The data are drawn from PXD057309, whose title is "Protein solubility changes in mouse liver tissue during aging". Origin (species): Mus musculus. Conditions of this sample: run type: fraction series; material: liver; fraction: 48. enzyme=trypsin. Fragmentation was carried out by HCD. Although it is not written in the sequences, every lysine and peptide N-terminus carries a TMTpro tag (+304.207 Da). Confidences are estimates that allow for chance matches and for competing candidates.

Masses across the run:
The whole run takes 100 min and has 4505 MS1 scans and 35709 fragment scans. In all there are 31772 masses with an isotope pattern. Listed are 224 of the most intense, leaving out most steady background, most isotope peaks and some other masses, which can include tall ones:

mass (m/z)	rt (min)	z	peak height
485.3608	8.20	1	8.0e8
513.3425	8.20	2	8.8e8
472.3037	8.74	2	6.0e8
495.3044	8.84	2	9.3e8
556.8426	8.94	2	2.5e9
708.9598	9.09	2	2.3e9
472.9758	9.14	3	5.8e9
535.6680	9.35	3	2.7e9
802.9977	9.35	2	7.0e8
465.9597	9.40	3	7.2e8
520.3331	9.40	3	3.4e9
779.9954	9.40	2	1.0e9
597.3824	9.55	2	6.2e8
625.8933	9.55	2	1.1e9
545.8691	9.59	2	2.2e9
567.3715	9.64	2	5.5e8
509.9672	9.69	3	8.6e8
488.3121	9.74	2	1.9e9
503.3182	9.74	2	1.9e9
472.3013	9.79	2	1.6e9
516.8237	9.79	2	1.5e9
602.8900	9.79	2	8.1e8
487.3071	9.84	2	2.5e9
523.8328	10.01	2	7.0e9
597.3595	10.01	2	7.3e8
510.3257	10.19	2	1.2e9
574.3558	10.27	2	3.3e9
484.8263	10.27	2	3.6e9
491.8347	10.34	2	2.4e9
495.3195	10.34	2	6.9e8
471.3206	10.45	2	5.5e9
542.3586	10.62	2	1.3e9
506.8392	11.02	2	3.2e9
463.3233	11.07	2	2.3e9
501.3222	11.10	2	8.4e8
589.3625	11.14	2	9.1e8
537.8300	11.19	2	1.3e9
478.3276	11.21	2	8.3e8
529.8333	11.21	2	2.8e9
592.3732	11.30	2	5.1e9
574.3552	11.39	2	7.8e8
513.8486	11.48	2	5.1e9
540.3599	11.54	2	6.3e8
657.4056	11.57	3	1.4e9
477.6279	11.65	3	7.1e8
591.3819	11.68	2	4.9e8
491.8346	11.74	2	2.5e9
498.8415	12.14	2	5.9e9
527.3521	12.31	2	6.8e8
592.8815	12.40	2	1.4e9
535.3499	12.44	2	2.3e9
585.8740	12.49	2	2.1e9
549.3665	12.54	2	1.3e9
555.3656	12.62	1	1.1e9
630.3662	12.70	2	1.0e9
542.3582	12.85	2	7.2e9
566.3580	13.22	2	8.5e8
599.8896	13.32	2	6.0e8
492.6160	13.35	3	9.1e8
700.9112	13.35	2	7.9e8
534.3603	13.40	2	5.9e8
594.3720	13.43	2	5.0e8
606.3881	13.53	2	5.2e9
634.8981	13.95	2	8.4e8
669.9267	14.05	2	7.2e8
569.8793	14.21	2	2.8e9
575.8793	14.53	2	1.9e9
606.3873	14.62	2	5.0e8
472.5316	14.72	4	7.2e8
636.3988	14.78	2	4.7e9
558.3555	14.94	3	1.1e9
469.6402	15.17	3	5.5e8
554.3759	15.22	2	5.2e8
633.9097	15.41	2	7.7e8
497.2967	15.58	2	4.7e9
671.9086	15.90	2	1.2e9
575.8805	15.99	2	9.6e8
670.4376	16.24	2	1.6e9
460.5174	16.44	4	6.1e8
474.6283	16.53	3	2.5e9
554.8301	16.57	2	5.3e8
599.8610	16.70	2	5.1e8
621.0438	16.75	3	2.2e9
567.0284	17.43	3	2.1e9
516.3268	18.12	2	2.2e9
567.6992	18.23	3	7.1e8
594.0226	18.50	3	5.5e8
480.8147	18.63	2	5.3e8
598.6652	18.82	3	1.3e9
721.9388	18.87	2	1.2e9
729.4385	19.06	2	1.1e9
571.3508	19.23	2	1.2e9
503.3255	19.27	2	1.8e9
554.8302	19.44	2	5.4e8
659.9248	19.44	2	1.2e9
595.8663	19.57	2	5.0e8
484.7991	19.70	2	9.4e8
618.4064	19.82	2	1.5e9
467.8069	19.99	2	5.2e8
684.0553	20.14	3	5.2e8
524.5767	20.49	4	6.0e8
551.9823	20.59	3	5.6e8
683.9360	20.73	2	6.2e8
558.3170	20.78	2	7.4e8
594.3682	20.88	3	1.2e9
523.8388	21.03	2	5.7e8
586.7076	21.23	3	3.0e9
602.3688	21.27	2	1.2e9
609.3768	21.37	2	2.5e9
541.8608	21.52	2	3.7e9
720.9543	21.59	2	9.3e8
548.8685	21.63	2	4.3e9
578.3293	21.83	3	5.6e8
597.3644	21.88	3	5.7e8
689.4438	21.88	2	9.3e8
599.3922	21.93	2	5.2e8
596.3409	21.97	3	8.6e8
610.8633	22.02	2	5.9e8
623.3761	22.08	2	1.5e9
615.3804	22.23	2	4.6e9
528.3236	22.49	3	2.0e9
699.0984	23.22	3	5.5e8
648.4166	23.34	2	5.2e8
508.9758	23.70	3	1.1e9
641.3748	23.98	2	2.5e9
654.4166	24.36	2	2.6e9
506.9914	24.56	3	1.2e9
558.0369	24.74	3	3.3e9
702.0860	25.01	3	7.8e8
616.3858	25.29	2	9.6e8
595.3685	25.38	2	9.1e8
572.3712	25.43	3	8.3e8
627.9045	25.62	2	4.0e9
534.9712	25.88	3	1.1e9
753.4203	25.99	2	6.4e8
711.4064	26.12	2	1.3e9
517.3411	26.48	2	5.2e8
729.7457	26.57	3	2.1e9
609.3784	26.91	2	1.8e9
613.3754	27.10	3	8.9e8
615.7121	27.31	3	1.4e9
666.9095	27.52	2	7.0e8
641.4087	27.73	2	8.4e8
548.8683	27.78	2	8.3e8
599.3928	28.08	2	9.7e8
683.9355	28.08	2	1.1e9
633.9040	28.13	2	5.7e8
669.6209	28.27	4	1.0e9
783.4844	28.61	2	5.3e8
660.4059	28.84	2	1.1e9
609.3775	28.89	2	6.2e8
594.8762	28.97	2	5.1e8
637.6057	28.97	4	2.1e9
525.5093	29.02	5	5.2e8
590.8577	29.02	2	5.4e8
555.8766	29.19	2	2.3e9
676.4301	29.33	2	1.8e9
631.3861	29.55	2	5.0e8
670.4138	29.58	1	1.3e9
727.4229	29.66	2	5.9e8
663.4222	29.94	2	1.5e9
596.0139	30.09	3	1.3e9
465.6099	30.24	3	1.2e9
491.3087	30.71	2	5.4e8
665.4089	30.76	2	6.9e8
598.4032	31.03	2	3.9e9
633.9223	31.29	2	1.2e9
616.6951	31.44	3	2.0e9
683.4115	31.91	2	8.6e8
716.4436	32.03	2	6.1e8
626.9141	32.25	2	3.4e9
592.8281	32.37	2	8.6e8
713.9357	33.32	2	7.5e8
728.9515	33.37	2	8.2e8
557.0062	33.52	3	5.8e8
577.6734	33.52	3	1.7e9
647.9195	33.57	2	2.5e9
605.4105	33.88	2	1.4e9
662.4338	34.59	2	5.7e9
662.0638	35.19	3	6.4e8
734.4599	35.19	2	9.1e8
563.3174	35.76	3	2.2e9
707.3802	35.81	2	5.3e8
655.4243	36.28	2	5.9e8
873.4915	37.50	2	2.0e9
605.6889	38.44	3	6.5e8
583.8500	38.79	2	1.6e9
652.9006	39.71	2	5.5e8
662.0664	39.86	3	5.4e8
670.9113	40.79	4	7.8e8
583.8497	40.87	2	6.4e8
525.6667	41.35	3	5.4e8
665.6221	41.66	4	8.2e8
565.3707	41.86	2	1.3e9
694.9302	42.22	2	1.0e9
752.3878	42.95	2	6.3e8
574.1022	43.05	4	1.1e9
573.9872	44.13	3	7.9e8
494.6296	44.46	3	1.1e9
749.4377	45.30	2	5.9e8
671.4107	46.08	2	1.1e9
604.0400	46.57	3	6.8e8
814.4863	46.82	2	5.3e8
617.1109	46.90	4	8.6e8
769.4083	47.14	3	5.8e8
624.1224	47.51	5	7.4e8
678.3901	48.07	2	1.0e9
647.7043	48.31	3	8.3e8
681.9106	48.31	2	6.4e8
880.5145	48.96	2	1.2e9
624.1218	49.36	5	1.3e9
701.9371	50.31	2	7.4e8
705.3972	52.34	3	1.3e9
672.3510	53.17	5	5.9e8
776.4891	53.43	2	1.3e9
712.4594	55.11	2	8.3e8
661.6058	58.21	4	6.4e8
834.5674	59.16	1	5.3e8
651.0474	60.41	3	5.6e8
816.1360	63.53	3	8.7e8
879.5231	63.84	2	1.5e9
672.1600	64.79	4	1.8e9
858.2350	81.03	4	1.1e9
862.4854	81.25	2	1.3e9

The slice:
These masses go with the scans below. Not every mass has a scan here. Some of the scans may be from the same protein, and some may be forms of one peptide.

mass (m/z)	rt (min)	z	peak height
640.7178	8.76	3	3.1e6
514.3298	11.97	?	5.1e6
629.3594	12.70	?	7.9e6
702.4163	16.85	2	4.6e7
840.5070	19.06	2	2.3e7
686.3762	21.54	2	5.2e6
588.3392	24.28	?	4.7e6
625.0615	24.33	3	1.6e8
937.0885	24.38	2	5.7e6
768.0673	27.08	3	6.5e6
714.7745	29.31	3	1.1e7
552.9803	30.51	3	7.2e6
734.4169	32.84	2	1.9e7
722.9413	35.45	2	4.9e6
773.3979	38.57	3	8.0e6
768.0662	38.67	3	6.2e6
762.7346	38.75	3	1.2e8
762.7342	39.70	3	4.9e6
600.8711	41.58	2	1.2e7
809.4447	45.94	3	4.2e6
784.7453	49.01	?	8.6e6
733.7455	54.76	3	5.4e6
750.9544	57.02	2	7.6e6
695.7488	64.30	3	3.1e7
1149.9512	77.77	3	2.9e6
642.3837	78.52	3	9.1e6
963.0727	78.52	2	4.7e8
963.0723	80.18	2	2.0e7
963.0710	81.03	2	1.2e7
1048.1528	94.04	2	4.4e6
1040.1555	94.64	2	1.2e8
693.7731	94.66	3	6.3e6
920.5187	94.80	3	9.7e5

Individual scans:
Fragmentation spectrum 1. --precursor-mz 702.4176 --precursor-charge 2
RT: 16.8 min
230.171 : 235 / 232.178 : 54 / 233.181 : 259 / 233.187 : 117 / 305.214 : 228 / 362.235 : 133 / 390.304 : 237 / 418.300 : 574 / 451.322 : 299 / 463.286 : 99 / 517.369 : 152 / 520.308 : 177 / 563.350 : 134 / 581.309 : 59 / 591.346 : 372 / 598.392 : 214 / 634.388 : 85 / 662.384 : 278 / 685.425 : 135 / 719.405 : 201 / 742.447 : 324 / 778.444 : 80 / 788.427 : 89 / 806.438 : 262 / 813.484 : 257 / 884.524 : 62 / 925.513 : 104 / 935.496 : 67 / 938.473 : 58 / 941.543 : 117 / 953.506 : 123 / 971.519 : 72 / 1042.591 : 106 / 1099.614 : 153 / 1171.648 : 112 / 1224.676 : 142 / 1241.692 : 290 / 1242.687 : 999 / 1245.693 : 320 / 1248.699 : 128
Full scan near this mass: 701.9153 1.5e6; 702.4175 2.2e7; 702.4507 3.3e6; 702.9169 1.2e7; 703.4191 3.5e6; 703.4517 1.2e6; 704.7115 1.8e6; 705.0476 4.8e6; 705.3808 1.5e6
Call: GTGAAGSFK
Confidence: 0.99
Marked peaks: 451.322 y1; 598.392 y2; 685.425 y3; 742.447 y4; 813.484 y5; 884.524 y6; 941.543 y7; 1042.591 y8; 362.235 b1; 463.286 b2; 520.308 b3; 591.346 b4; 662.384 b5; 719.405 b6; 806.438 b7; 953.506 b8; 788.427 b7-H2O; 935.496 b8-H2O; 563.350 a4; 634.388 a5; 778.444 a7; 925.513 a8; 305.214 cleaved tag

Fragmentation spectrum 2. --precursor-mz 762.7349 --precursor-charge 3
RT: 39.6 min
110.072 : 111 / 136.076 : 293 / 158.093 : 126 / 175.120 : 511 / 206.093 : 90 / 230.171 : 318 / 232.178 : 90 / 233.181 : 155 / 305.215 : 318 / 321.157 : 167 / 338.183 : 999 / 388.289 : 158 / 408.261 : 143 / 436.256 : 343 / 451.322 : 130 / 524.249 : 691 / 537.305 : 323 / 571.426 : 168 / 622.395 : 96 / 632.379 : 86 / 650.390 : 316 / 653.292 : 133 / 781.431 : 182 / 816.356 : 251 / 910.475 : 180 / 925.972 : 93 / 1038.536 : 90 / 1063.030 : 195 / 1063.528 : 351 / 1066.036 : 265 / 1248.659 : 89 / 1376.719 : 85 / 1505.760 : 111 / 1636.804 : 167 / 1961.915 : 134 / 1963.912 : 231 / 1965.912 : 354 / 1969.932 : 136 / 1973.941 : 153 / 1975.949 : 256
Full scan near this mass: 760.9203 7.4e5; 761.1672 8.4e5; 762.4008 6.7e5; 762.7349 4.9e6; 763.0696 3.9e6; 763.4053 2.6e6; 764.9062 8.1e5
Call: MTIMEQKYEGEYR
Confidence: 0.99
Marked peaks: 175.120 y1; 338.183 y2; 524.249 y4; 653.292 y5; 816.356 y6; 1248.659 y7; 1376.719 y8; 1505.760 y9; 1636.804 y10; 925.972 y12(2+); 436.256 b1; 537.305 b2; 650.390 b3; 781.431 b4; 910.475 b5; 1038.536 b6; 158.093 y1-NH3; 321.157 y2-NH3; 632.379 b3-H2O; 408.261 a1; 622.395 a3; 136.076 immonium Y; 305.215 cleaved tag

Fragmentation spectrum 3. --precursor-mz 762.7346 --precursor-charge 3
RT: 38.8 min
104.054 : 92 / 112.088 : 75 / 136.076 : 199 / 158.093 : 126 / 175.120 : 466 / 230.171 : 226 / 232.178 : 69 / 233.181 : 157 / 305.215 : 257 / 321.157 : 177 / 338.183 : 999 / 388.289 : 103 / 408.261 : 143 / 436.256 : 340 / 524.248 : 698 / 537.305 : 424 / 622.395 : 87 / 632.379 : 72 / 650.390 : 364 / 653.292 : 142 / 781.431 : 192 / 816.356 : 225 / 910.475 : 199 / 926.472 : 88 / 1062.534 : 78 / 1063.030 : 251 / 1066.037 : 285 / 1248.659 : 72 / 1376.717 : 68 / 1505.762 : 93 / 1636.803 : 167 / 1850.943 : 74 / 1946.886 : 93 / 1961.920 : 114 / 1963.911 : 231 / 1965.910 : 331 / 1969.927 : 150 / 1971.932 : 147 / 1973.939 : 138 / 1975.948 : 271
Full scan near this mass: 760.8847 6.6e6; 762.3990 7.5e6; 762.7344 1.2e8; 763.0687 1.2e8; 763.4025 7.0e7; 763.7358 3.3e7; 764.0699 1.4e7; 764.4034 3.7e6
Same precursor as scan 2. Shared peaks include scan 2's y2, y4, y5, y6, y7, y8, y9 and y10.
Call: MTIMEQKYEGEYR
Confidence: 0.99
Marked peaks: 175.120 y1; 338.183 y2; 524.248 y4; 653.292 y5; 816.356 y6; 1248.659 y7; 1376.717 y8; 1505.762 y9; 1636.803 y10; 1850.943 y12; 436.256 b1; 537.305 b2; 650.390 b3; 781.431 b4; 910.475 b5; 158.093 y1-NH3; 321.157 y2-NH3; 632.379 b3-H2O; 408.261 a1; 622.395 a3; 104.054 immonium M; 112.088 immonium R-NH3; 136.076 immonium Y; 305.215 cleaved tag

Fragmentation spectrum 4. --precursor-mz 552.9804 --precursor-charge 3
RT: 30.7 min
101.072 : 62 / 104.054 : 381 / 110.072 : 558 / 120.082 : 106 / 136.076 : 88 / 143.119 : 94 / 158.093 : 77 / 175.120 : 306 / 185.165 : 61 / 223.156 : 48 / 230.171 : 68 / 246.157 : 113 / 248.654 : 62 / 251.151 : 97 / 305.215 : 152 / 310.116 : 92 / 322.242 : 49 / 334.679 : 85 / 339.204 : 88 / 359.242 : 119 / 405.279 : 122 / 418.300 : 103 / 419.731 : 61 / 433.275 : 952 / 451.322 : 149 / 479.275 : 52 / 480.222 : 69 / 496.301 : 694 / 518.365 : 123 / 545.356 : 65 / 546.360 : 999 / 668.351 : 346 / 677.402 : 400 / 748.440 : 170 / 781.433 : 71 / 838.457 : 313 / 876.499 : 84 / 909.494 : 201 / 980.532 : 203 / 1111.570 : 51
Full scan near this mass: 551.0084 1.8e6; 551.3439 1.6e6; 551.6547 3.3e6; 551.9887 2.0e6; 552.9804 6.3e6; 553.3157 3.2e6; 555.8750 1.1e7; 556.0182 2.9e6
Call: QIMAAGLGDHLAR
Confidence: 0.99
Marked peaks: 175.120 y1; 246.157 y2; 359.242 y3; 496.301 y4; 248.654 y4(2+); 668.351 y6; 334.679 y6(2+); 781.433 y7; 838.457 y8; 419.731 y8(2+); 909.494 y9; 980.532 y10; 1111.570 y11; 433.275 b1; 546.360 b2; 677.402 b3; 748.440 b4; 876.499 b6; 158.093 y1-NH3; 479.275 y4-NH3; 405.279 a1; 518.365 a2; 223.156 internal HL-CO; 251.151 internal HL; 310.116 internal GDH; 101.072 immonium Q; 104.054 immonium M; 110.072 immonium H; 305.215 cleaved tag

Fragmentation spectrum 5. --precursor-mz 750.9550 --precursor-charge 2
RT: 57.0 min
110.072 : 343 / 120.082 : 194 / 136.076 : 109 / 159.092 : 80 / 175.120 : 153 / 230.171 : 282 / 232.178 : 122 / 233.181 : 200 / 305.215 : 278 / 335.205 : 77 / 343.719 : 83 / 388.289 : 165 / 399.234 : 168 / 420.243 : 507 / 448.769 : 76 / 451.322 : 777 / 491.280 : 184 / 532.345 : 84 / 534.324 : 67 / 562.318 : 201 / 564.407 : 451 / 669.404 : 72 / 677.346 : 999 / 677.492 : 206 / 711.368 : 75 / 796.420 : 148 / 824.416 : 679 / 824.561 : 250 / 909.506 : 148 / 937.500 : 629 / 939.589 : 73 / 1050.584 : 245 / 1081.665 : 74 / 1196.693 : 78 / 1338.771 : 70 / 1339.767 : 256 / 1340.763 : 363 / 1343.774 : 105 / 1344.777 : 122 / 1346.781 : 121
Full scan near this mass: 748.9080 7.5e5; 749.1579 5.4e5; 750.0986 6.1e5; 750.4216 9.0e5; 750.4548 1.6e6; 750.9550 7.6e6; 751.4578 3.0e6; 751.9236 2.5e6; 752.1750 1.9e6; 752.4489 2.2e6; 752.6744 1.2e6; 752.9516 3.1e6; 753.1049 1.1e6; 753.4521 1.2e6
Call: DAADFLLK
Confidence: 0.99
Marked peaks: 451.322 y1; 564.407 y2; 677.492 y3; 824.561 y4; 939.589 y5; 1081.665 y7; 420.243 b1; 491.280 b2; 562.318 b3; 677.346 b4; 824.416 b5; 937.500 b6; 1050.584 b7; 534.324 a3; 796.420 a5; 909.506 a6; 120.082 immonium F; 305.215 cleaved tag

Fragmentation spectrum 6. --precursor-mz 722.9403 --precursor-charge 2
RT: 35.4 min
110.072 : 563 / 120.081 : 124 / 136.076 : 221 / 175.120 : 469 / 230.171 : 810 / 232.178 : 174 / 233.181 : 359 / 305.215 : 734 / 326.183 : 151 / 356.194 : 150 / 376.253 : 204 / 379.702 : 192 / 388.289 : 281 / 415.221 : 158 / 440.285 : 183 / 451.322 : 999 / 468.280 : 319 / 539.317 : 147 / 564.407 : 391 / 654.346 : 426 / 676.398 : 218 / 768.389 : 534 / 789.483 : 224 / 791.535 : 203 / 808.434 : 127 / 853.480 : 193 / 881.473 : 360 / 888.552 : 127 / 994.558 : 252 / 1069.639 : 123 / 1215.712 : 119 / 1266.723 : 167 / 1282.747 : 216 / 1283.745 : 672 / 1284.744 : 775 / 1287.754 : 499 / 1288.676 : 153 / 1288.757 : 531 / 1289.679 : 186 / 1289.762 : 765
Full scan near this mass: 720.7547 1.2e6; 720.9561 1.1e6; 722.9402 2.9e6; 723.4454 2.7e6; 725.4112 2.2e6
Call: YADNILK
Confidence: 0.99
Marked peaks: 451.322 y1; 564.407 y2; 791.535 y4; 468.280 b1; 539.317 b2; 654.346 b3; 768.389 b4; 881.473 b5; 994.558 b6; 888.552 y5-H2O; 440.285 a1; 853.480 a5; 136.076 immonium Y; 305.215 cleaved tag

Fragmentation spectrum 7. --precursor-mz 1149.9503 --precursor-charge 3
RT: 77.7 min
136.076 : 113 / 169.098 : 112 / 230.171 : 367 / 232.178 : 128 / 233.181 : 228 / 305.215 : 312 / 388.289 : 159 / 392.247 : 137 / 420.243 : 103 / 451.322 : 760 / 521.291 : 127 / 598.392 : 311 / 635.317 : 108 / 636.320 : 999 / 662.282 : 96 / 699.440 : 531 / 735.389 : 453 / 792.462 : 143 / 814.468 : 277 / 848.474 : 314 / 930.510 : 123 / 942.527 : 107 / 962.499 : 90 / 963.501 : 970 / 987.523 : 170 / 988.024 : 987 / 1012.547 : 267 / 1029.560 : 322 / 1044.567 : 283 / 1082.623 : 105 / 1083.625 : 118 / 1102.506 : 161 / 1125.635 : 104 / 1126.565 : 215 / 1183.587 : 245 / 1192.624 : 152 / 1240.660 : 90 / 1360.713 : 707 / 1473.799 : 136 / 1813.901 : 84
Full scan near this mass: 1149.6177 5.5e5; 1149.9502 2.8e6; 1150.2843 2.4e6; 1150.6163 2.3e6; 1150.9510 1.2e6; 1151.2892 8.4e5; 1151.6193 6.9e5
Call: SEDVLDYGPFKDIPAYSQDTFK
Confidence: 0.99
Marked peaks: 451.322 y1; 598.392 y2; 699.440 y3; 814.468 y4; 942.527 y5; 1029.560 y6; 1192.624 y7; 1360.713 y9; 1473.799 y10; 392.247 b1; 521.291 b2; 636.320 b3; 735.389 b4; 848.474 b5; 963.501 b6; 1126.565 b7; 1183.587 b8; 930.510 b11(2+); 988.024 b12(2+); 1044.567 b13(2+); 169.098 internal PA; 662.282 internal PAYSQD; 792.462 internal PFKD; 136.076 immonium Y; 305.215 cleaved tag

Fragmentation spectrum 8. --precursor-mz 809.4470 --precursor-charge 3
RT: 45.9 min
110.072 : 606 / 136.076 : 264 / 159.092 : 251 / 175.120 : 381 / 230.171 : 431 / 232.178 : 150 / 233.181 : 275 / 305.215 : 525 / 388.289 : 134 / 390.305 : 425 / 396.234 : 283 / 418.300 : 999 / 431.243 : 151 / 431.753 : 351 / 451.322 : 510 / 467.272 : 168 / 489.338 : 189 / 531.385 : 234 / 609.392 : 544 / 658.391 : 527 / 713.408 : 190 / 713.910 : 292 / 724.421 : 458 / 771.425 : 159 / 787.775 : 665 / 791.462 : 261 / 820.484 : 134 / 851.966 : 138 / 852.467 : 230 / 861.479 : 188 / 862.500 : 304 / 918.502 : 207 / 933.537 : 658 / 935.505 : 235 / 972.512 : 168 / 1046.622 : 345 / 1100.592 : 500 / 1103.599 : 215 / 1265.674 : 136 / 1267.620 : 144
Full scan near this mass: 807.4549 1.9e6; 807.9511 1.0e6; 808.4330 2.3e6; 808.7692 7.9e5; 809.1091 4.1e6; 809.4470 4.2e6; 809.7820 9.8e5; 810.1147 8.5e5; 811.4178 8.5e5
Call: IASTGGAALIADYGHDGTK
Confidence: 0.99
Marked peaks: 451.322 y1; 609.392 y3; 724.421 y4; 861.479 y5; 431.243 y5(2+); 918.502 y6; 1267.620 y9; 418.300 b1; 489.338 b2; 791.462 b6; 862.500 b7; 933.537 b8; 1046.622 b9; 851.966 b15(2+); 390.305 a1; 110.072 immonium H; 136.076 immonium Y; 305.215 cleaved tag; 852.467 b15(2+) iso1

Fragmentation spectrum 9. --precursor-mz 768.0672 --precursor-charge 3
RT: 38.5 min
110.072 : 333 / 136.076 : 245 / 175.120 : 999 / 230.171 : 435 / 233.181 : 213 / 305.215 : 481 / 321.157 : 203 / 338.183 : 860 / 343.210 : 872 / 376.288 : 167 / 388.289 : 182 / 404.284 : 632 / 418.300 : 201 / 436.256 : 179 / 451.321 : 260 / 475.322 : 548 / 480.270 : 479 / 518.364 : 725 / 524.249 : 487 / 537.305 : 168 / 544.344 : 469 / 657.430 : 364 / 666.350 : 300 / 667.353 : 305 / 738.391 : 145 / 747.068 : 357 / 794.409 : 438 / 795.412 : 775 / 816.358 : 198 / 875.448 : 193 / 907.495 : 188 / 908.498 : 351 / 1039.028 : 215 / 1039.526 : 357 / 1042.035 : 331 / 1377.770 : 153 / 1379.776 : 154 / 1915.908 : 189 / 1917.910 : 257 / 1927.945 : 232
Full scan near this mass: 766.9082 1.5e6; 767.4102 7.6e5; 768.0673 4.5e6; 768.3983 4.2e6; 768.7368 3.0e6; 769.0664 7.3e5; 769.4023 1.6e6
Compared with scan 2, the neutral mass is about 16.00 Da heavier. Recurring here: that scan's b1, b2, y1, y2, y4 and y6.
Call: MTIM(+15.99)EQKYEGEYR
Confidence: 0.98
Marked peaks: 175.120 y1; 338.183 y2; 524.249 y4; 816.358 y6; 436.256 b1; 537.305 b2; 321.157 y2-NH3; 136.076 immonium Y; 305.215 cleaved tag

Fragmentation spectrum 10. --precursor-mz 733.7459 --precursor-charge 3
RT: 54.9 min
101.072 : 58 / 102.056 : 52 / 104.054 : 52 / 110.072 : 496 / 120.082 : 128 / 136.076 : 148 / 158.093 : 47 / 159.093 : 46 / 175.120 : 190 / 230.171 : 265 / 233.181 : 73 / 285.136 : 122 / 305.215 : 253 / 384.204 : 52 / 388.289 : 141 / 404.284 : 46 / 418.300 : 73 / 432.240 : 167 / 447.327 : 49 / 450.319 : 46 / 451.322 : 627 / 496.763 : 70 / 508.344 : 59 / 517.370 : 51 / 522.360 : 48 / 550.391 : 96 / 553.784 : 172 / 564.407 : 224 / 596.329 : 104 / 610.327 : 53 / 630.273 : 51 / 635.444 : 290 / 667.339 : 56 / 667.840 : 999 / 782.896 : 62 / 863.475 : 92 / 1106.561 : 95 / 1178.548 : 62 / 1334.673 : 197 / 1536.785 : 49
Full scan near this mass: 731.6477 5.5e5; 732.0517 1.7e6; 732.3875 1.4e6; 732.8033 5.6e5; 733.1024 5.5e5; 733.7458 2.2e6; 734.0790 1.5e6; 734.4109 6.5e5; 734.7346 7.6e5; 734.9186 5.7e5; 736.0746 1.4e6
Call: RWTDENIDMVALK
Confidence: 0.99
Marked peaks: 451.322 y1; 564.407 y2; 635.444 y3; 863.475 b4; 432.240 b4(2+); 496.763 b5(2+); 1106.561 b6; 553.784 b6(2+); 610.327 b7(2+); 1334.673 b8; 667.840 b8(2+); 782.896 b10(2+); 102.056 immonium E; 104.054 immonium M; 159.093 immonium W; 305.215 cleaved tag

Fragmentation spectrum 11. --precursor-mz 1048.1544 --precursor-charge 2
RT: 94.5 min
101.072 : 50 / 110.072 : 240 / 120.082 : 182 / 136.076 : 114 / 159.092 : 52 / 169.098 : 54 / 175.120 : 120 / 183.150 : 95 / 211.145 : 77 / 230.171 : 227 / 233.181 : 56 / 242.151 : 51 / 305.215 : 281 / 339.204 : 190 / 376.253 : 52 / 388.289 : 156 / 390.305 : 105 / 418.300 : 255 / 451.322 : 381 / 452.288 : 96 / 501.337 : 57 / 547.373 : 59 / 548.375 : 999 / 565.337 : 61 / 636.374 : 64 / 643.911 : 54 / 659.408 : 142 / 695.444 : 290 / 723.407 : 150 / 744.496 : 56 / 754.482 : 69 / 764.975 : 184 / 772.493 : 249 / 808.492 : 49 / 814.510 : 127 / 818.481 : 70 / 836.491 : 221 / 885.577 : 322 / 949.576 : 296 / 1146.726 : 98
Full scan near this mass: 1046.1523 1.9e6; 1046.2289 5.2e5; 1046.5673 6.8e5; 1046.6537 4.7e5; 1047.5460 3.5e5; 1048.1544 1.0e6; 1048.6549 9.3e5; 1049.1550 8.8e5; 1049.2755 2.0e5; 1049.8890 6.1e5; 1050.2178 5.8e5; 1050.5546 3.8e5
Call: LM(+15.99)ASLLPIQLFPK
Confidence: 0.99
Marked peaks: 451.322 y1; 548.375 y2; 695.444 y3; 1146.726 y7; 418.300 b1; 565.337 b2; 636.374 b3; 723.407 b4; 836.491 b5; 949.576 b6; 501.337 b2-CH4SO; 659.408 b4-CH4SO; 772.493 b5-CH4SO; 818.481 b5-H2O; 885.577 b6-CH4SO; 390.305 a1; 808.492 a5; 183.150 internal LP-CO; 211.145 internal LP; 242.151 internal IQ; 339.204 internal PIQ; 452.288 internal LPIQ; 101.072 immonium Q; 120.082 immonium F; 305.215 cleaved tag

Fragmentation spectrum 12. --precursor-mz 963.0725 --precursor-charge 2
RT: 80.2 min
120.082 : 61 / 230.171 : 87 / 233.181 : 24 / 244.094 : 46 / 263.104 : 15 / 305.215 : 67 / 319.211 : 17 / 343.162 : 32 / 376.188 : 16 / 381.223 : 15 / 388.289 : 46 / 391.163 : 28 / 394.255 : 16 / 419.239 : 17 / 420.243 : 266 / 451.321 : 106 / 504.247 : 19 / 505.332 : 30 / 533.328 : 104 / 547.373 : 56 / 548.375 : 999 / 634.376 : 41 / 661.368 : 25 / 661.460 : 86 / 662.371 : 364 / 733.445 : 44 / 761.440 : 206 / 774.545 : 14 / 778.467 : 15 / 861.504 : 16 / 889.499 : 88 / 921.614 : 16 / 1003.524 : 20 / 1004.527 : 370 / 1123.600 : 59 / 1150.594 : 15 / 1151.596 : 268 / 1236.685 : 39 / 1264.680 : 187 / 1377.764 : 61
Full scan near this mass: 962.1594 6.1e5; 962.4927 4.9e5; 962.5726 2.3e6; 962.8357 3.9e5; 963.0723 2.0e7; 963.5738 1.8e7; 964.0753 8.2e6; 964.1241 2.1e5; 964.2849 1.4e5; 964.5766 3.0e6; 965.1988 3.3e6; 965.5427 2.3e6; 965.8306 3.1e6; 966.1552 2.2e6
Call: DIEVQDFLIPK
Confidence: 0.99
Marked peaks: 451.321 y1; 548.375 y2; 661.460 y3; 774.545 y4; 921.614 y5; 420.243 b1; 533.328 b2; 662.371 b3; 761.440 b4; 889.499 b5; 1004.527 b6; 1151.596 b7; 1264.680 b8; 1377.764 b9; 505.332 a2; 634.376 a3; 733.445 a4; 861.504 a5; 1123.600 a7; 1236.685 a8; 244.094 internal QD; 263.104 internal DF; 343.162 internal VQD; 376.188 internal DFL; 391.163 internal QDF; 504.247 internal QDFL; 120.082 immonium F; 305.215 cleaved tag

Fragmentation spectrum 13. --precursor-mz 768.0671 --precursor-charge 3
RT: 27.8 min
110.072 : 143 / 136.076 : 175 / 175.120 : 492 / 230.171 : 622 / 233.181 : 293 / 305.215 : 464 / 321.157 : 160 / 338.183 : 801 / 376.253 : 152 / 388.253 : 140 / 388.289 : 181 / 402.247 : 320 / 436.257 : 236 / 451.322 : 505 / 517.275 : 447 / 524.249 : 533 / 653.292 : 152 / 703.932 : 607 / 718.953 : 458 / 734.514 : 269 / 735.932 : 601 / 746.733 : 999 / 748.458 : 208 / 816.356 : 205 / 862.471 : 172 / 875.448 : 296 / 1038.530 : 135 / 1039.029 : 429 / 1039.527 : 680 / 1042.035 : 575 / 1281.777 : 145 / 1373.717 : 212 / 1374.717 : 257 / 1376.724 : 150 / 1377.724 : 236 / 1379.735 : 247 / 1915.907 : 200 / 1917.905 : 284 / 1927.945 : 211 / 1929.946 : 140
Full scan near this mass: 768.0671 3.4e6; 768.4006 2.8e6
The same precursor as scan 9, but 11 min earlier. The peaks in common include that scan's b1, y1, y2, y4 and y6.
Call: MTIM(+15.99)EQKYEGEYR
Confidence: 0.60
Next best: M(+15.99)TIMEQKYEGEYR 0.35
Positional isomers that this scan does not fully resolve.
Marked peaks (first sequence): 175.120 y1; 338.183 y2; 524.249 y4; 653.292 y5; 816.356 y6; 1376.724 y8; 436.257 b1; 321.157 y2-NH3; 862.471 b5-CH4SO; 746.733 p-CH4SO(3+); 136.076 immonium Y; 305.215 cleaved tag; 1377.724 y8 iso1

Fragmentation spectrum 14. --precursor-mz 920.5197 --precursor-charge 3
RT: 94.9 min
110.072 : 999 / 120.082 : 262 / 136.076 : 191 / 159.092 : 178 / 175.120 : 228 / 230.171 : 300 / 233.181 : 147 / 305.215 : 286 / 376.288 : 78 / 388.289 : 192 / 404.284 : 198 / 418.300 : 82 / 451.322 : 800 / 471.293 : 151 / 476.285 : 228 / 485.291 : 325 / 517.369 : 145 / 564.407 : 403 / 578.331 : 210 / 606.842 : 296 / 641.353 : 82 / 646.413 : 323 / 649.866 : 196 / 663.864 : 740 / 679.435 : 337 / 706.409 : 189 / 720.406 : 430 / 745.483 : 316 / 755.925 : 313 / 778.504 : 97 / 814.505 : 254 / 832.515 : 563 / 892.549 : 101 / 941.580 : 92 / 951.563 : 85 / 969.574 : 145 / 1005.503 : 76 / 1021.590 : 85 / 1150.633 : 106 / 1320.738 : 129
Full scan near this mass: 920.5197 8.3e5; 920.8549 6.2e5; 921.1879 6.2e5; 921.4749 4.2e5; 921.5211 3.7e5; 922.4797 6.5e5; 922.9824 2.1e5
Call: VIEVSHWGNIAVEENVDLK
Confidence: 0.99
Marked peaks: 451.322 y1; 564.407 y2; 679.435 y3; 778.504 y4; 892.549 y5; 1021.590 y6; 1150.633 y7; 1320.738 y9; 404.284 b1; 517.369 b2; 646.413 b3; 745.483 b4; 832.515 b5; 969.574 b6; 485.291 b6(2+); 578.331 b7(2+); 606.842 b8(2+); 663.864 b9(2+); 720.406 b10(2+); 755.925 b11(2+); 814.505 b5-H2O; 951.563 b6-H2O; 476.285 b6-H2O(2+); 376.288 a1; 941.580 a6; 110.072 immonium H; 159.092 immonium W; 305.215 cleaved tag

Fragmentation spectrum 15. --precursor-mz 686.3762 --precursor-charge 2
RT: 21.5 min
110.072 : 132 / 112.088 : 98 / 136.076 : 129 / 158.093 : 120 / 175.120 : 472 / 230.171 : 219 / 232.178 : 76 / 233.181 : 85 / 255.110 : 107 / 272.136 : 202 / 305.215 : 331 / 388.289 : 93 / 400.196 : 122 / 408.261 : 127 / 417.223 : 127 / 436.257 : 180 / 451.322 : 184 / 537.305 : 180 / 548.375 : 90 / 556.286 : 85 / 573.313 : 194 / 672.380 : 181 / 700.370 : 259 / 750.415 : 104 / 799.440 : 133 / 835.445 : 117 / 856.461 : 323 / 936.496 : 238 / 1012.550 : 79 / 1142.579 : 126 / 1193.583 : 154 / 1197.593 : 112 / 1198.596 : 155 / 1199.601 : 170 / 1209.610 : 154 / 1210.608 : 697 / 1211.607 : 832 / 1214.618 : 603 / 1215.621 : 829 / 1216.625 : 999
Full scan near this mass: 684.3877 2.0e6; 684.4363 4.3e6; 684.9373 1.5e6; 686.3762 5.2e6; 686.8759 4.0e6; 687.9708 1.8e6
Call: MTYVGVGANR
Confidence: 0.99
Marked peaks: 175.120 y1; 417.223 y4; 573.313 y6; 672.380 y7; 835.445 y8; 936.496 y9; 436.257 b1; 537.305 b2; 700.370 b3; 799.440 b4; 856.461 b5; 1012.550 b7; 158.093 y1-NH3; 272.136 y2-NH3; 400.196 y4-NH3; 556.286 y6-NH3; 408.261 a1; 112.088 immonium R-NH3; 136.076 immonium Y; 305.215 cleaved tag

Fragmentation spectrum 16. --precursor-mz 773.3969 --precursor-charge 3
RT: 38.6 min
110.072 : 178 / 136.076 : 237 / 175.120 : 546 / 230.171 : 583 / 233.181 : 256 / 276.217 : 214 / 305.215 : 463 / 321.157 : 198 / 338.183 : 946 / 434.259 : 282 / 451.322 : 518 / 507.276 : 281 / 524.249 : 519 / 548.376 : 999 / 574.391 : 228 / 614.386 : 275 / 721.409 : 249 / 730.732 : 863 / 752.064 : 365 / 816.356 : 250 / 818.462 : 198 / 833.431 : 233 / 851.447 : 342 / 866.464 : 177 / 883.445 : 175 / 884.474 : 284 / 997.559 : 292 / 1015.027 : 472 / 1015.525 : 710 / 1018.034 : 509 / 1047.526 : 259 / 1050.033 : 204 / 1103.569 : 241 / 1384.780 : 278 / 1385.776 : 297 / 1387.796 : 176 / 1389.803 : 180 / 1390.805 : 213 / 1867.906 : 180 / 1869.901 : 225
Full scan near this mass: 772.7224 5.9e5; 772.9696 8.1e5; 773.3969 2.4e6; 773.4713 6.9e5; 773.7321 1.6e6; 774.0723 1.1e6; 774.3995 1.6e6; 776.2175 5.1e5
Relative to scan 9, this peptide measures about 15.99 Da heavier. The peaks in common include that scan's y1, y2, y4 and y6.
Call: M(+15.99)TIM(+15.99)EQKYEGEYR
Confidence: 0.99
Marked peaks: 175.120 y1; 338.183 y2; 524.249 y4; 816.356 y6; 883.445 y11(2+); 321.157 y2-NH3; 851.447 y11-CH4SO(2+); 752.064 p-CH4SO(3+); 136.076 immonium Y; 305.215 cleaved tag

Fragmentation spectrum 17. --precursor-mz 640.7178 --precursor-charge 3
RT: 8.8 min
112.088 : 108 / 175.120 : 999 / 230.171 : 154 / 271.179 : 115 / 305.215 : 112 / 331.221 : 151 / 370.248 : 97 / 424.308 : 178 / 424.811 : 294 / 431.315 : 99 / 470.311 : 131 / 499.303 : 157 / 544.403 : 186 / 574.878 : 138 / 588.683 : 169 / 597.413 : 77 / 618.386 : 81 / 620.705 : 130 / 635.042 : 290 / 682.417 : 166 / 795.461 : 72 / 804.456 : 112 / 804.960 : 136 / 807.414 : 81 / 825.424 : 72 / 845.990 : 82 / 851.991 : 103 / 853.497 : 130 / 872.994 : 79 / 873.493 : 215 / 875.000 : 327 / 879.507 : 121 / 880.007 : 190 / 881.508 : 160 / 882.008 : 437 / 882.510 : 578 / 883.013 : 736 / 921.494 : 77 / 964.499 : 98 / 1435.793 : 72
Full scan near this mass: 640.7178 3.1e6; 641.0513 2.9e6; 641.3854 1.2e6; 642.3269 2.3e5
Call: TTKPQAQPERR
Confidence: 0.99
Marked peaks: 175.120 y1; 331.221 y2; 470.311 b3(2+); 618.386 b6(2+); 682.417 b7(2+); 795.461 b9(2+); 964.499 y8-NH3; 635.042 p-NH3(3+); 112.088 immonium R-NH3; 305.215 cleaved tag

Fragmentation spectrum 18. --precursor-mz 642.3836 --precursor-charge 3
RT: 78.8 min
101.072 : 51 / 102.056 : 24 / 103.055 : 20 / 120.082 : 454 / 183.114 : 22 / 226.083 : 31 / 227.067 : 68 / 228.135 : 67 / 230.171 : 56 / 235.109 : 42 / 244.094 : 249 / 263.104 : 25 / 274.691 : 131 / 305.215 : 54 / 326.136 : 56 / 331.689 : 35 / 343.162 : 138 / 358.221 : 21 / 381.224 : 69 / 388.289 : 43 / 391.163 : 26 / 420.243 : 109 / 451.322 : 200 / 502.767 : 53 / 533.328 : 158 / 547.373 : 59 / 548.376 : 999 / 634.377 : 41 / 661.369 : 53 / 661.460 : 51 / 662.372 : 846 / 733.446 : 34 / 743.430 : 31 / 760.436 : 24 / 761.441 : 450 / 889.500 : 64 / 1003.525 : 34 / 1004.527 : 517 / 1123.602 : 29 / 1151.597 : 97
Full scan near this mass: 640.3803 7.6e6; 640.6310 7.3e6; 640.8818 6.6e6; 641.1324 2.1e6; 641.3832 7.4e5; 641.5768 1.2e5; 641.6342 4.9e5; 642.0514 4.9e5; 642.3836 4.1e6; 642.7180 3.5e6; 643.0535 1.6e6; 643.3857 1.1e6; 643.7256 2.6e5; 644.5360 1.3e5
The same neutral mass as scan 12, in a different charge state. Shared peaks include that scan's b3, b4, b5, b6, b7, y1, y2 and y3.
Call: DIEVQDFLIPK
Confidence: 0.99
Marked peaks: 451.322 y1; 548.376 y2; 274.691 y2(2+); 661.460 y3; 420.243 b1; 533.328 b2; 662.372 b3; 761.441 b4; 889.500 b5; 1004.527 b6; 1151.597 b7; 743.430 b4-H2O; 634.377 a3; 733.446 a4; 1123.602 a7; 228.135 internal VQ; 235.109 internal DF-CO; 244.094 internal QD; 263.104 internal DF; 343.162 internal VQD; 391.163 internal QDF; 101.072 immonium Q; 102.056 immonium E; 120.082 immonium F; 305.215 cleaved tag

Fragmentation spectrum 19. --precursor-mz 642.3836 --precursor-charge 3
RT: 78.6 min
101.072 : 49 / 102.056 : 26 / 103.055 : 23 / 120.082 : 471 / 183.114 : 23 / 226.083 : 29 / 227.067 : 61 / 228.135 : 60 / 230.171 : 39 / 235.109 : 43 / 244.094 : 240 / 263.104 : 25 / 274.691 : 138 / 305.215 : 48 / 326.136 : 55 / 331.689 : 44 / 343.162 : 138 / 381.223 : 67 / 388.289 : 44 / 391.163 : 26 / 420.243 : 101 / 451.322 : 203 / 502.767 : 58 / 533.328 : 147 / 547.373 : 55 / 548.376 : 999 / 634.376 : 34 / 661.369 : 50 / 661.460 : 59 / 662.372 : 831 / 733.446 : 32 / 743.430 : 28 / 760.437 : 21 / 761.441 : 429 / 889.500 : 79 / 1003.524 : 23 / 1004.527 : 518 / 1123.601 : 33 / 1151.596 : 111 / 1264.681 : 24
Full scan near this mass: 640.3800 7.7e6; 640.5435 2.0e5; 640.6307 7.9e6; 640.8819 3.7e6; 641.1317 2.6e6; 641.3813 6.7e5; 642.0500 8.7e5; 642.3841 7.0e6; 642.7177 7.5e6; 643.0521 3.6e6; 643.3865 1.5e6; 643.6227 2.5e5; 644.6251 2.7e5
The same precursor as scan 18 and at about the same time. Shared peaks include scan 18's b4, b5, b6, b7, y1, y2, y2(2+) and y3.
Call: DIEVQDFLIPK
Confidence: 0.99
Marked peaks: 451.322 y1; 548.376 y2; 274.691 y2(2+); 661.460 y3; 420.243 b1; 533.328 b2; 662.372 b3; 761.441 b4; 889.500 b5; 1004.527 b6; 1151.596 b7; 1264.681 b8; 743.430 b4-H2O; 634.376 a3; 733.446 a4; 1123.601 a7; 228.135 internal VQ; 235.109 internal DF-CO; 244.094 internal QD; 263.104 internal DF; 343.162 internal VQD; 391.163 internal QDF; 101.072 immonium Q; 102.056 immonium E; 120.082 immonium F; 305.215 cleaved tag

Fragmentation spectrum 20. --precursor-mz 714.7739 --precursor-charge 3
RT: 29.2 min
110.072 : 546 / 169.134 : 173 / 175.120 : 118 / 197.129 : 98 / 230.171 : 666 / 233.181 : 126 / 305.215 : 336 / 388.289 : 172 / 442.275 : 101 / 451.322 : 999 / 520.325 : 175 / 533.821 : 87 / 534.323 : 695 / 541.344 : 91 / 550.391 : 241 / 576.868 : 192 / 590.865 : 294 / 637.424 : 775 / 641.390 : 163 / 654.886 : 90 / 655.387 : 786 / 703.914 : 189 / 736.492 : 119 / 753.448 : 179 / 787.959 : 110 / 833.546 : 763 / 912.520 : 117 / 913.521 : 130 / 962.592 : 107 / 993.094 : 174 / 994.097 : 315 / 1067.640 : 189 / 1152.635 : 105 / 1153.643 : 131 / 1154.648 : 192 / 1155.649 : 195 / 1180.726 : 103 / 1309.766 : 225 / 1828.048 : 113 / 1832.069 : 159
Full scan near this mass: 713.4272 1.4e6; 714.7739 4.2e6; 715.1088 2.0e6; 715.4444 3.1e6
Call: GKSGEIEPVSVK
Confidence: 0.99
Marked peaks: 451.322 y1; 550.391 y2; 637.424 y3; 736.492 y4; 833.546 y5; 962.592 y6; 1067.640 b5; 534.323 b5(2+); 1180.726 b6; 590.865 b6(2+); 1309.766 b7; 655.387 b7(2+); 703.914 b8(2+); 753.448 b9(2+); 787.959 b10-H2O(2+); 169.134 internal PV-CO; 197.129 internal PV; 305.215 cleaved tag

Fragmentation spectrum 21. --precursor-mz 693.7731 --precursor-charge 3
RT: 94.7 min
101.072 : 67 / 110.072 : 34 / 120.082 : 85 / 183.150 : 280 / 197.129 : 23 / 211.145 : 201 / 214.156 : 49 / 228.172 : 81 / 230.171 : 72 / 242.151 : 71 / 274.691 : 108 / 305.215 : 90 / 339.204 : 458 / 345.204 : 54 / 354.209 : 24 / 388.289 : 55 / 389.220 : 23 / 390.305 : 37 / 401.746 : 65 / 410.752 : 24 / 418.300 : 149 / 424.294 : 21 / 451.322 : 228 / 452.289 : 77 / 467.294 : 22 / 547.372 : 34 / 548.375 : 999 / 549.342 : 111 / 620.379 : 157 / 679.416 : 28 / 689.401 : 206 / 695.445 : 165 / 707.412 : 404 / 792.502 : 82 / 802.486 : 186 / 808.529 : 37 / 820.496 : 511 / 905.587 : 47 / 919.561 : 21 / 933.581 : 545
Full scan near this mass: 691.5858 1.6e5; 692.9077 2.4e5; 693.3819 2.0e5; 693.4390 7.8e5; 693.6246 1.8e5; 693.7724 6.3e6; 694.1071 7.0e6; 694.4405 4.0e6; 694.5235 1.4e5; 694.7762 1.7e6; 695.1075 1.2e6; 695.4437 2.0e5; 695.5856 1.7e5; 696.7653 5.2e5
Compared with scan 11, this peptide measures about 16.00 Da lighter. The peaks in common include that scan's b1, y1, y2 and y3. Moved by the same mass: scan 11's b2 to 549.342, b3 to 620.379, b4 to 707.412, b5 to 820.496, b6 to 933.581.
Call: LMASLLPIQLFPK
Confidence: 0.99
Marked peaks: 451.322 y1; 548.375 y2; 274.691 y2(2+); 695.445 y3; 808.529 y4; 418.300 b1; 549.342 b2; 620.379 b3; 707.412 b4; 820.496 b5; 933.581 b6; 919.561 y5-NH3; 689.401 b4-H2O; 802.486 b5-H2O; 390.305 a1; 679.416 a4; 792.502 a5; 905.587 a6; 183.150 internal LP-CO; 211.145 internal LP; 214.156 internal IQ-CO; 242.151 internal IQ; 339.204 internal PIQ; 389.220 internal QLF; 452.289 internal LPIQ; 101.072 immonium Q; 120.082 immonium F; 305.215 cleaved tag

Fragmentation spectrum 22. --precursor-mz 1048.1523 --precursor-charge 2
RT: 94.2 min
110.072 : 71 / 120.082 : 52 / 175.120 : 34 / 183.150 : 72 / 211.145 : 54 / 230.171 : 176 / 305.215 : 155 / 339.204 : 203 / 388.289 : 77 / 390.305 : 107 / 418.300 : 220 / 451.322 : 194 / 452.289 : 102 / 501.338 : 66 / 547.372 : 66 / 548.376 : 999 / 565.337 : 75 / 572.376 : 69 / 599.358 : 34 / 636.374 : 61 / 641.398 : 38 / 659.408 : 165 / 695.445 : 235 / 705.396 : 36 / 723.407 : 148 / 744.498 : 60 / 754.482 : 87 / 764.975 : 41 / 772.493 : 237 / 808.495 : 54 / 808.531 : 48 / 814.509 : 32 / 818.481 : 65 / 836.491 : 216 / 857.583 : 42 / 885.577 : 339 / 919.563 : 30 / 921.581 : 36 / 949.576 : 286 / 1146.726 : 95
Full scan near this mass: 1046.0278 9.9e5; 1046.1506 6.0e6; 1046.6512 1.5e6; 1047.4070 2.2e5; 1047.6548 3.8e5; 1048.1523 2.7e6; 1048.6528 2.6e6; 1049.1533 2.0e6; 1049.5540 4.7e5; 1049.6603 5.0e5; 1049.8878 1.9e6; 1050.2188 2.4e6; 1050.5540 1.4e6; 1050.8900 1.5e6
Same precursor as scan 11 and at about the same time. The peaks in common include scan 11's b3, b4, b5, b6, y1, y2, y3 and y7.
Call: LM(+15.99)ASLLPIQLFPK
Confidence: 0.99
Marked peaks: 451.322 y1; 548.376 y2; 695.445 y3; 808.531 y4; 1146.726 y7; 418.300 b1; 565.337 b2; 636.374 b3; 723.407 b4; 836.491 b5; 949.576 b6; 919.563 y5-NH3; 501.338 b2-CH4SO; 572.376 b3-CH4SO; 659.408 b4-CH4SO; 705.396 b4-H2O; 772.493 b5-CH4SO; 818.481 b5-H2O; 885.577 b6-CH4SO; 390.305 a1; 808.495 a5; 921.581 a6; 183.150 internal LP-CO; 211.145 internal LP; 339.204 internal PIQ; 452.289 internal LPIQ; 599.358 internal PIQLF; 120.082 immonium F; 305.215 cleaved tag

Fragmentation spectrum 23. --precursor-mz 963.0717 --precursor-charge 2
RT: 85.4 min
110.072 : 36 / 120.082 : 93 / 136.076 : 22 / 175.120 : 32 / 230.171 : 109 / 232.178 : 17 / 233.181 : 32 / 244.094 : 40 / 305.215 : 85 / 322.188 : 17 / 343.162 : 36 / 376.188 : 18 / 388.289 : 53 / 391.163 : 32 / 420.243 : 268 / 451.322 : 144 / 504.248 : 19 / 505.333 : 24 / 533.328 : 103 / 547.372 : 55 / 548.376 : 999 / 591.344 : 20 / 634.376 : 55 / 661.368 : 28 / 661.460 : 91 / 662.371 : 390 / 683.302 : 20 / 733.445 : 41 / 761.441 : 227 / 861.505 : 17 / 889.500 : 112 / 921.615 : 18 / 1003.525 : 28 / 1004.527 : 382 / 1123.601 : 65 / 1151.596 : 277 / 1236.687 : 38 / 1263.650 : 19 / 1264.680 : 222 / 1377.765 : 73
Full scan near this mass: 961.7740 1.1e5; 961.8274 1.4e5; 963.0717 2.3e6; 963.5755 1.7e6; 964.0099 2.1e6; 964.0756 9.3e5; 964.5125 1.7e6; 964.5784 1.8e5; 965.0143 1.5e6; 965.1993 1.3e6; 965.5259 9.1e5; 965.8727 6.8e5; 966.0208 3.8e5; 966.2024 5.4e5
The same neutral mass as scan 18, in a different charge state, but 7 min later. The peaks in common include that scan's b3, b4, b5, b6, b7, y1, y2 and y3.
Call: DIEVQDFLIPK
Confidence: 0.99
Marked peaks: 451.322 y1; 548.376 y2; 661.460 y3; 921.615 y5; 420.243 b1; 533.328 b2; 662.371 b3; 761.441 b4; 889.500 b5; 1004.527 b6; 1151.596 b7; 1264.680 b8; 1377.765 b9; 505.333 a2; 634.376 a3; 733.445 a4; 861.505 a5; 1123.601 a7; 1236.687 a8; 244.094 internal QD; 343.162 internal VQD; 376.188 internal DFL; 391.163 internal QDF; 504.248 internal QDFL; 120.082 immonium F; 305.215 cleaved tag

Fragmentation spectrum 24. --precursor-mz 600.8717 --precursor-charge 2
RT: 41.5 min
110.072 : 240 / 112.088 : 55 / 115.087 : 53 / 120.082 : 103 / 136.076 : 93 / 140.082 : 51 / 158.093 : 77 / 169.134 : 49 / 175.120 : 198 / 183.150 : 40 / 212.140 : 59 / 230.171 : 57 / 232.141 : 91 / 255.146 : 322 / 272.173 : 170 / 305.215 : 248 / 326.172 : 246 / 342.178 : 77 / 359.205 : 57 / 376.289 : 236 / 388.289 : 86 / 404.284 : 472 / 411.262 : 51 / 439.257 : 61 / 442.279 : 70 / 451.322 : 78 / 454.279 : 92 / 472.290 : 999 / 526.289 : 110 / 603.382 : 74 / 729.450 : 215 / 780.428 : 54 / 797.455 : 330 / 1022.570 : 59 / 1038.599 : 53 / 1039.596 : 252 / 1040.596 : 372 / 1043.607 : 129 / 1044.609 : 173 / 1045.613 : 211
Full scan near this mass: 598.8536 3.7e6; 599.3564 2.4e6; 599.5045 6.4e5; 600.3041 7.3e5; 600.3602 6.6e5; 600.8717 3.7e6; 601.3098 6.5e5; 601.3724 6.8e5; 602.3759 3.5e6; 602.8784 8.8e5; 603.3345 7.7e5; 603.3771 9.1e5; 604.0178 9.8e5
Call: VPLDLSPR
Confidence: 0.99
Marked peaks: 175.120 y1; 272.173 y2; 359.205 y3; 472.290 y4; 797.455 y7; 404.284 b1; 729.450 b4; 158.093 y1-NH3; 255.146 y2-NH3; 342.178 y3-NH3; 454.279 y4-H2O; 780.428 y7-NH3; 376.289 a1; 326.172 internal PLD; 439.257 internal PLDL; 526.289 internal PLDLS; 112.088 immonium R-NH3; 305.215 cleaved tag

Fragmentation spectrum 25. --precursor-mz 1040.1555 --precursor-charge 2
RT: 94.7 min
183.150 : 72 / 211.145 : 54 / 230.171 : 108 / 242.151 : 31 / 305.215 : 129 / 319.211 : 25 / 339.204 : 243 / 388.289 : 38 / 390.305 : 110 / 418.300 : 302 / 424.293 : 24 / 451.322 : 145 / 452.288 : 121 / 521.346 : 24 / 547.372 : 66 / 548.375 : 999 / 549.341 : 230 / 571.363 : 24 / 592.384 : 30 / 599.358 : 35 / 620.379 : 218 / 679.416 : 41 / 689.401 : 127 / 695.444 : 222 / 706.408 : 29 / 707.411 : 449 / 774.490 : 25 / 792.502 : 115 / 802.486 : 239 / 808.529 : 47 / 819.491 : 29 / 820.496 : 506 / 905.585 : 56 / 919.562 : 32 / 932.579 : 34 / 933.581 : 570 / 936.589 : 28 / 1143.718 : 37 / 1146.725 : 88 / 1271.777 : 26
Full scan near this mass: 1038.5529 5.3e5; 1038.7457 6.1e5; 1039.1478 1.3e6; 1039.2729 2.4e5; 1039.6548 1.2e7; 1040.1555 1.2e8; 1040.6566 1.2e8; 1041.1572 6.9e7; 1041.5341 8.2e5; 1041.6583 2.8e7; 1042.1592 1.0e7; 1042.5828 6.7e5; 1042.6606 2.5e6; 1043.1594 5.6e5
The same neutral mass as scan 21, at another charge and at about the same time. The peaks in common include scan 21's b3, b4, b5, b6, y1, y2, y3 and y4.
Call: LMASLLPIQLFPK
Confidence: 0.99
Marked peaks: 451.322 y1; 548.375 y2; 695.444 y3; 808.529 y4; 936.589 y5; 1146.725 y7; 418.300 b1; 549.341 b2; 620.379 b3; 707.411 b4; 820.496 b5; 933.581 b6; 1143.718 b8; 1271.777 b9; 919.562 y5-NH3; 689.401 b4-H2O; 802.486 b5-H2O; 390.305 a1; 521.346 a2; 592.384 a3; 679.416 a4; 792.502 a5; 905.585 a6; 183.150 internal LP-CO; 211.145 internal LP; 242.151 internal IQ; 339.204 internal PIQ; 452.288 internal LPIQ; 599.358 internal PIQLF; 305.215 cleaved tag

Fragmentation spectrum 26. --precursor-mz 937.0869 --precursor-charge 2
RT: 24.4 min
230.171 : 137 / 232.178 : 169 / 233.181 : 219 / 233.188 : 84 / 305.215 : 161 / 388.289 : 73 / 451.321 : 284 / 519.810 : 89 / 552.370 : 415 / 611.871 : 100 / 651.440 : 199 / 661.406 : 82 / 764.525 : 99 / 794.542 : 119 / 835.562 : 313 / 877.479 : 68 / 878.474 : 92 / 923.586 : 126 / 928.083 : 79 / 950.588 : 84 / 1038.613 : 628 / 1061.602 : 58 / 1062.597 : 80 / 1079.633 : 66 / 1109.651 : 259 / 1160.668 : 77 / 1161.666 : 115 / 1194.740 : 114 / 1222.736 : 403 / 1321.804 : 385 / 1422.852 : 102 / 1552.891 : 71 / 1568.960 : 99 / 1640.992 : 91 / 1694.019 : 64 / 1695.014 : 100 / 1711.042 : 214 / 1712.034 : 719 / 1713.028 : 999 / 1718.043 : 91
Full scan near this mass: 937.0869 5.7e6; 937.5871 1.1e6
Call: GKEDALVTK
Confidence: 0.99
Marked peaks: 451.321 y1; 552.370 y2; 651.440 y3; 764.525 y4; 835.562 y5; 950.588 y6; 1079.633 y7; 794.542 b2; 923.586 b3; 1038.613 b4; 519.810 b4(2+); 1109.651 b5; 1222.736 b6; 611.871 b6(2+); 1321.804 b7; 661.406 b7(2+); 1422.852 b8; 1062.597 y7-NH3; 1194.740 a6; 928.083 p-H2O(2+); 305.215 cleaved tag

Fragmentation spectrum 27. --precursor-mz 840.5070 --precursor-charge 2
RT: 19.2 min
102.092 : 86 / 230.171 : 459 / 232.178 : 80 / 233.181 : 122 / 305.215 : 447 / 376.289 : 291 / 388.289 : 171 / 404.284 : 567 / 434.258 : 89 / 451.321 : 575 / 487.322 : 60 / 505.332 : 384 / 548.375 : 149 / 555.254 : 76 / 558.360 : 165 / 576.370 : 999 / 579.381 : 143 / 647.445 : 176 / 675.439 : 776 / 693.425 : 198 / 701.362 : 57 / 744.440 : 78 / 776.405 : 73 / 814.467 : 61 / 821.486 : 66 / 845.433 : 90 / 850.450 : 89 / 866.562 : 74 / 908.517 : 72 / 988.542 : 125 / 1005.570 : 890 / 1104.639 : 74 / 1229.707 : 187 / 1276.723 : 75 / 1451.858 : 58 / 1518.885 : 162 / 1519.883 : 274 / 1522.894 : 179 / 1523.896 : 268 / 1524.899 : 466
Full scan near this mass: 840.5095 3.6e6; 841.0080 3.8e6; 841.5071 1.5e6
Call: VTAVPSQNQK
Confidence: 0.99
Marked peaks: 451.321 y1; 579.381 y2; 693.425 y3; 821.486 y4; 908.517 y5; 1005.570 y6; 1104.639 y7; 1276.723 y9; 404.284 b1; 505.332 b2; 576.370 b3; 675.439 b4; 988.542 y6-NH3; 487.322 b2-H2O; 558.360 b3-H2O; 376.289 a1; 548.375 a3; 647.445 a4; 555.254 internal PSQNQ; 305.215 cleaved tag

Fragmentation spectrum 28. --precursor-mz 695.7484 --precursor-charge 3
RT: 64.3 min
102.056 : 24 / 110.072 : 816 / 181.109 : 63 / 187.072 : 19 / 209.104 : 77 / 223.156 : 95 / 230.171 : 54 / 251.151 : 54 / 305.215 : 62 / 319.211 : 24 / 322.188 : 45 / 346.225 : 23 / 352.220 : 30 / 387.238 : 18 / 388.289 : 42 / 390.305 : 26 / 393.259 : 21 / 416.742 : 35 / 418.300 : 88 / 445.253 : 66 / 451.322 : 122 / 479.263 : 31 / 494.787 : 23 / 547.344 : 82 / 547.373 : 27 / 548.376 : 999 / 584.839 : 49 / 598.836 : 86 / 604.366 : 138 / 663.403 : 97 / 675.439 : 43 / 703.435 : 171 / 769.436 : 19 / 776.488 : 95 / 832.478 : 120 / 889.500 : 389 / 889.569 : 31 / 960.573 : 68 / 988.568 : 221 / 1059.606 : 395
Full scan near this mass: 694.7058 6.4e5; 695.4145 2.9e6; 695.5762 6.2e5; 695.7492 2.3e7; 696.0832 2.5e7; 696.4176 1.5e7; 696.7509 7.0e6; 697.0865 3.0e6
Call: LEGVEGVAHIIDPK
Confidence: 0.99
Marked peaks: 451.322 y1; 548.376 y2; 663.403 y3; 776.488 y4; 889.569 y5; 418.300 b1; 547.344 b2; 604.366 b3; 703.435 b4; 832.478 b5; 889.500 b6; 988.568 b7; 1059.606 b8; 598.836 b9(2+); 769.436 b12(2+); 390.305 a1; 675.439 a4; 960.573 a7; 181.109 internal AH-CO; 187.072 internal EG; 209.104 internal AH; 223.156 internal HI-CO; 251.151 internal HI; 322.188 internal AHI; 479.263 internal HIID; 102.056 immonium E; 110.072 immonium H; 305.215 cleaved tag

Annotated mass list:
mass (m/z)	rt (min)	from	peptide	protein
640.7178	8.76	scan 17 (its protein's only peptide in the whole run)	TTKPQAQPERR	Fech (rests on one peptide)
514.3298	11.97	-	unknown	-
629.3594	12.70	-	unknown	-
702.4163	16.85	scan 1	GTGAAGSFK	H1-1
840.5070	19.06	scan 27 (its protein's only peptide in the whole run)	VTAVPSQNQK	Tmem214 (rests on one peptide)
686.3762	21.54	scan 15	MTYVGVGANR	Als2
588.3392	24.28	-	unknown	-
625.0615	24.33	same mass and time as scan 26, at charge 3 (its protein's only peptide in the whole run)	GKEDALVTK	Fbl (rests on one peptide)
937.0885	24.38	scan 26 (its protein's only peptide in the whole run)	GKEDALVTK	Fbl (rests on one peptide)
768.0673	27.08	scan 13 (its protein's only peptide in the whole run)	MTIM(+15.99)EQKYEGEYR (site uncertain)	Abcd3 (rests on one peptide)
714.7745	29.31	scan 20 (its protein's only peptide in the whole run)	GKSGEIEPVSVK	Hspe1 (rests on one peptide)
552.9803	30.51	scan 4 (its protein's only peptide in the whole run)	QIMAAGLGDHLAR	Dhx37 (rests on one peptide)
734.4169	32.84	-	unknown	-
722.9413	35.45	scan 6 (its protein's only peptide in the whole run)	YADNILK	Slc35a3 (or a close relative) (rests on one peptide)
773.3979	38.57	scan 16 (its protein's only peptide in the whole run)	M(+15.99)TIM(+15.99)EQKYEGEYR	Abcd3 (rests on one peptide)
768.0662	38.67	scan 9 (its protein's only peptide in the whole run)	MTIM(+15.99)EQKYEGEYR	Abcd3 (rests on one peptide)
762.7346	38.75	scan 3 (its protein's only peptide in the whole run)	MTIMEQKYEGEYR	Abcd3 (rests on one peptide)
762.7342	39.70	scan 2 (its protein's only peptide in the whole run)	MTIMEQKYEGEYR	Abcd3 (rests on one peptide)
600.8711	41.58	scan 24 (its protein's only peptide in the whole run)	VPLDLSPR	Amfr (rests on one peptide)
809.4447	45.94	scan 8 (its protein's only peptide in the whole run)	IASTGGAALIADYGHDGTK	Ndufaf7 (rests on one peptide)
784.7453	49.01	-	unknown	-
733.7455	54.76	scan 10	RWTDENIDMVALK	Dync1h1
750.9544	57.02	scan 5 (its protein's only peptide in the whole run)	DAADFLLK	Dapk1 (rests on one peptide)
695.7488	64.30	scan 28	LEGVEGVAHIIDPK	Dync1h1
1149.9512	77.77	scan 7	SEDVLDYGPFKDIPAYSQDTFK	Rpn1
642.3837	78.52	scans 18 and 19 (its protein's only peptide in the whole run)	DIEVQDFLIPK	Cyp2d9 (or a close relative) (rests on one peptide)
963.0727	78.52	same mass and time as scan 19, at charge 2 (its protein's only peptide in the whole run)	DIEVQDFLIPK	Cyp2d9 (or a close relative) (rests on one peptide)
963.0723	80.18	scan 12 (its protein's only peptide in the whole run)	DIEVQDFLIPK	Cyp2d9 (or a close relative) (rests on one peptide)
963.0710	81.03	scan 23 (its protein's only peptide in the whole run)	DIEVQDFLIPK	Cyp2d9 (or a close relative) (rests on one peptide)
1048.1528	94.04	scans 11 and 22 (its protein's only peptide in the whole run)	LM(+15.99)ASLLPIQLFPK	Sult2a8 (rests on one peptide)
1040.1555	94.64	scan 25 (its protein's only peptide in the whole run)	LMASLLPIQLFPK	Sult2a8 (rests on one peptide)
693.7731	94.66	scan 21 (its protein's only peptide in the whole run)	LMASLLPIQLFPK	Sult2a8 (rests on one peptide)
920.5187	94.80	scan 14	VIEVSHWGNIAVEENVDLK	Rpn1

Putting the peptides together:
- Scans 7 and 14: 2 peptides of Dolichyl-diphosphooligosaccharide--protein glycosyltransferase subunit 1 (Rpn1, Q91YQ5). These scans cover residues 195-216 and 234-252 of its 608 residues.
- Scans 10 and 28: 2 peptides of Cytoplasmic dynein 1 heavy chain 1 (Dync1h1, Q9JHU4). These scans cover residues 2242-2255 and 2842-2854 of its 4644 residues.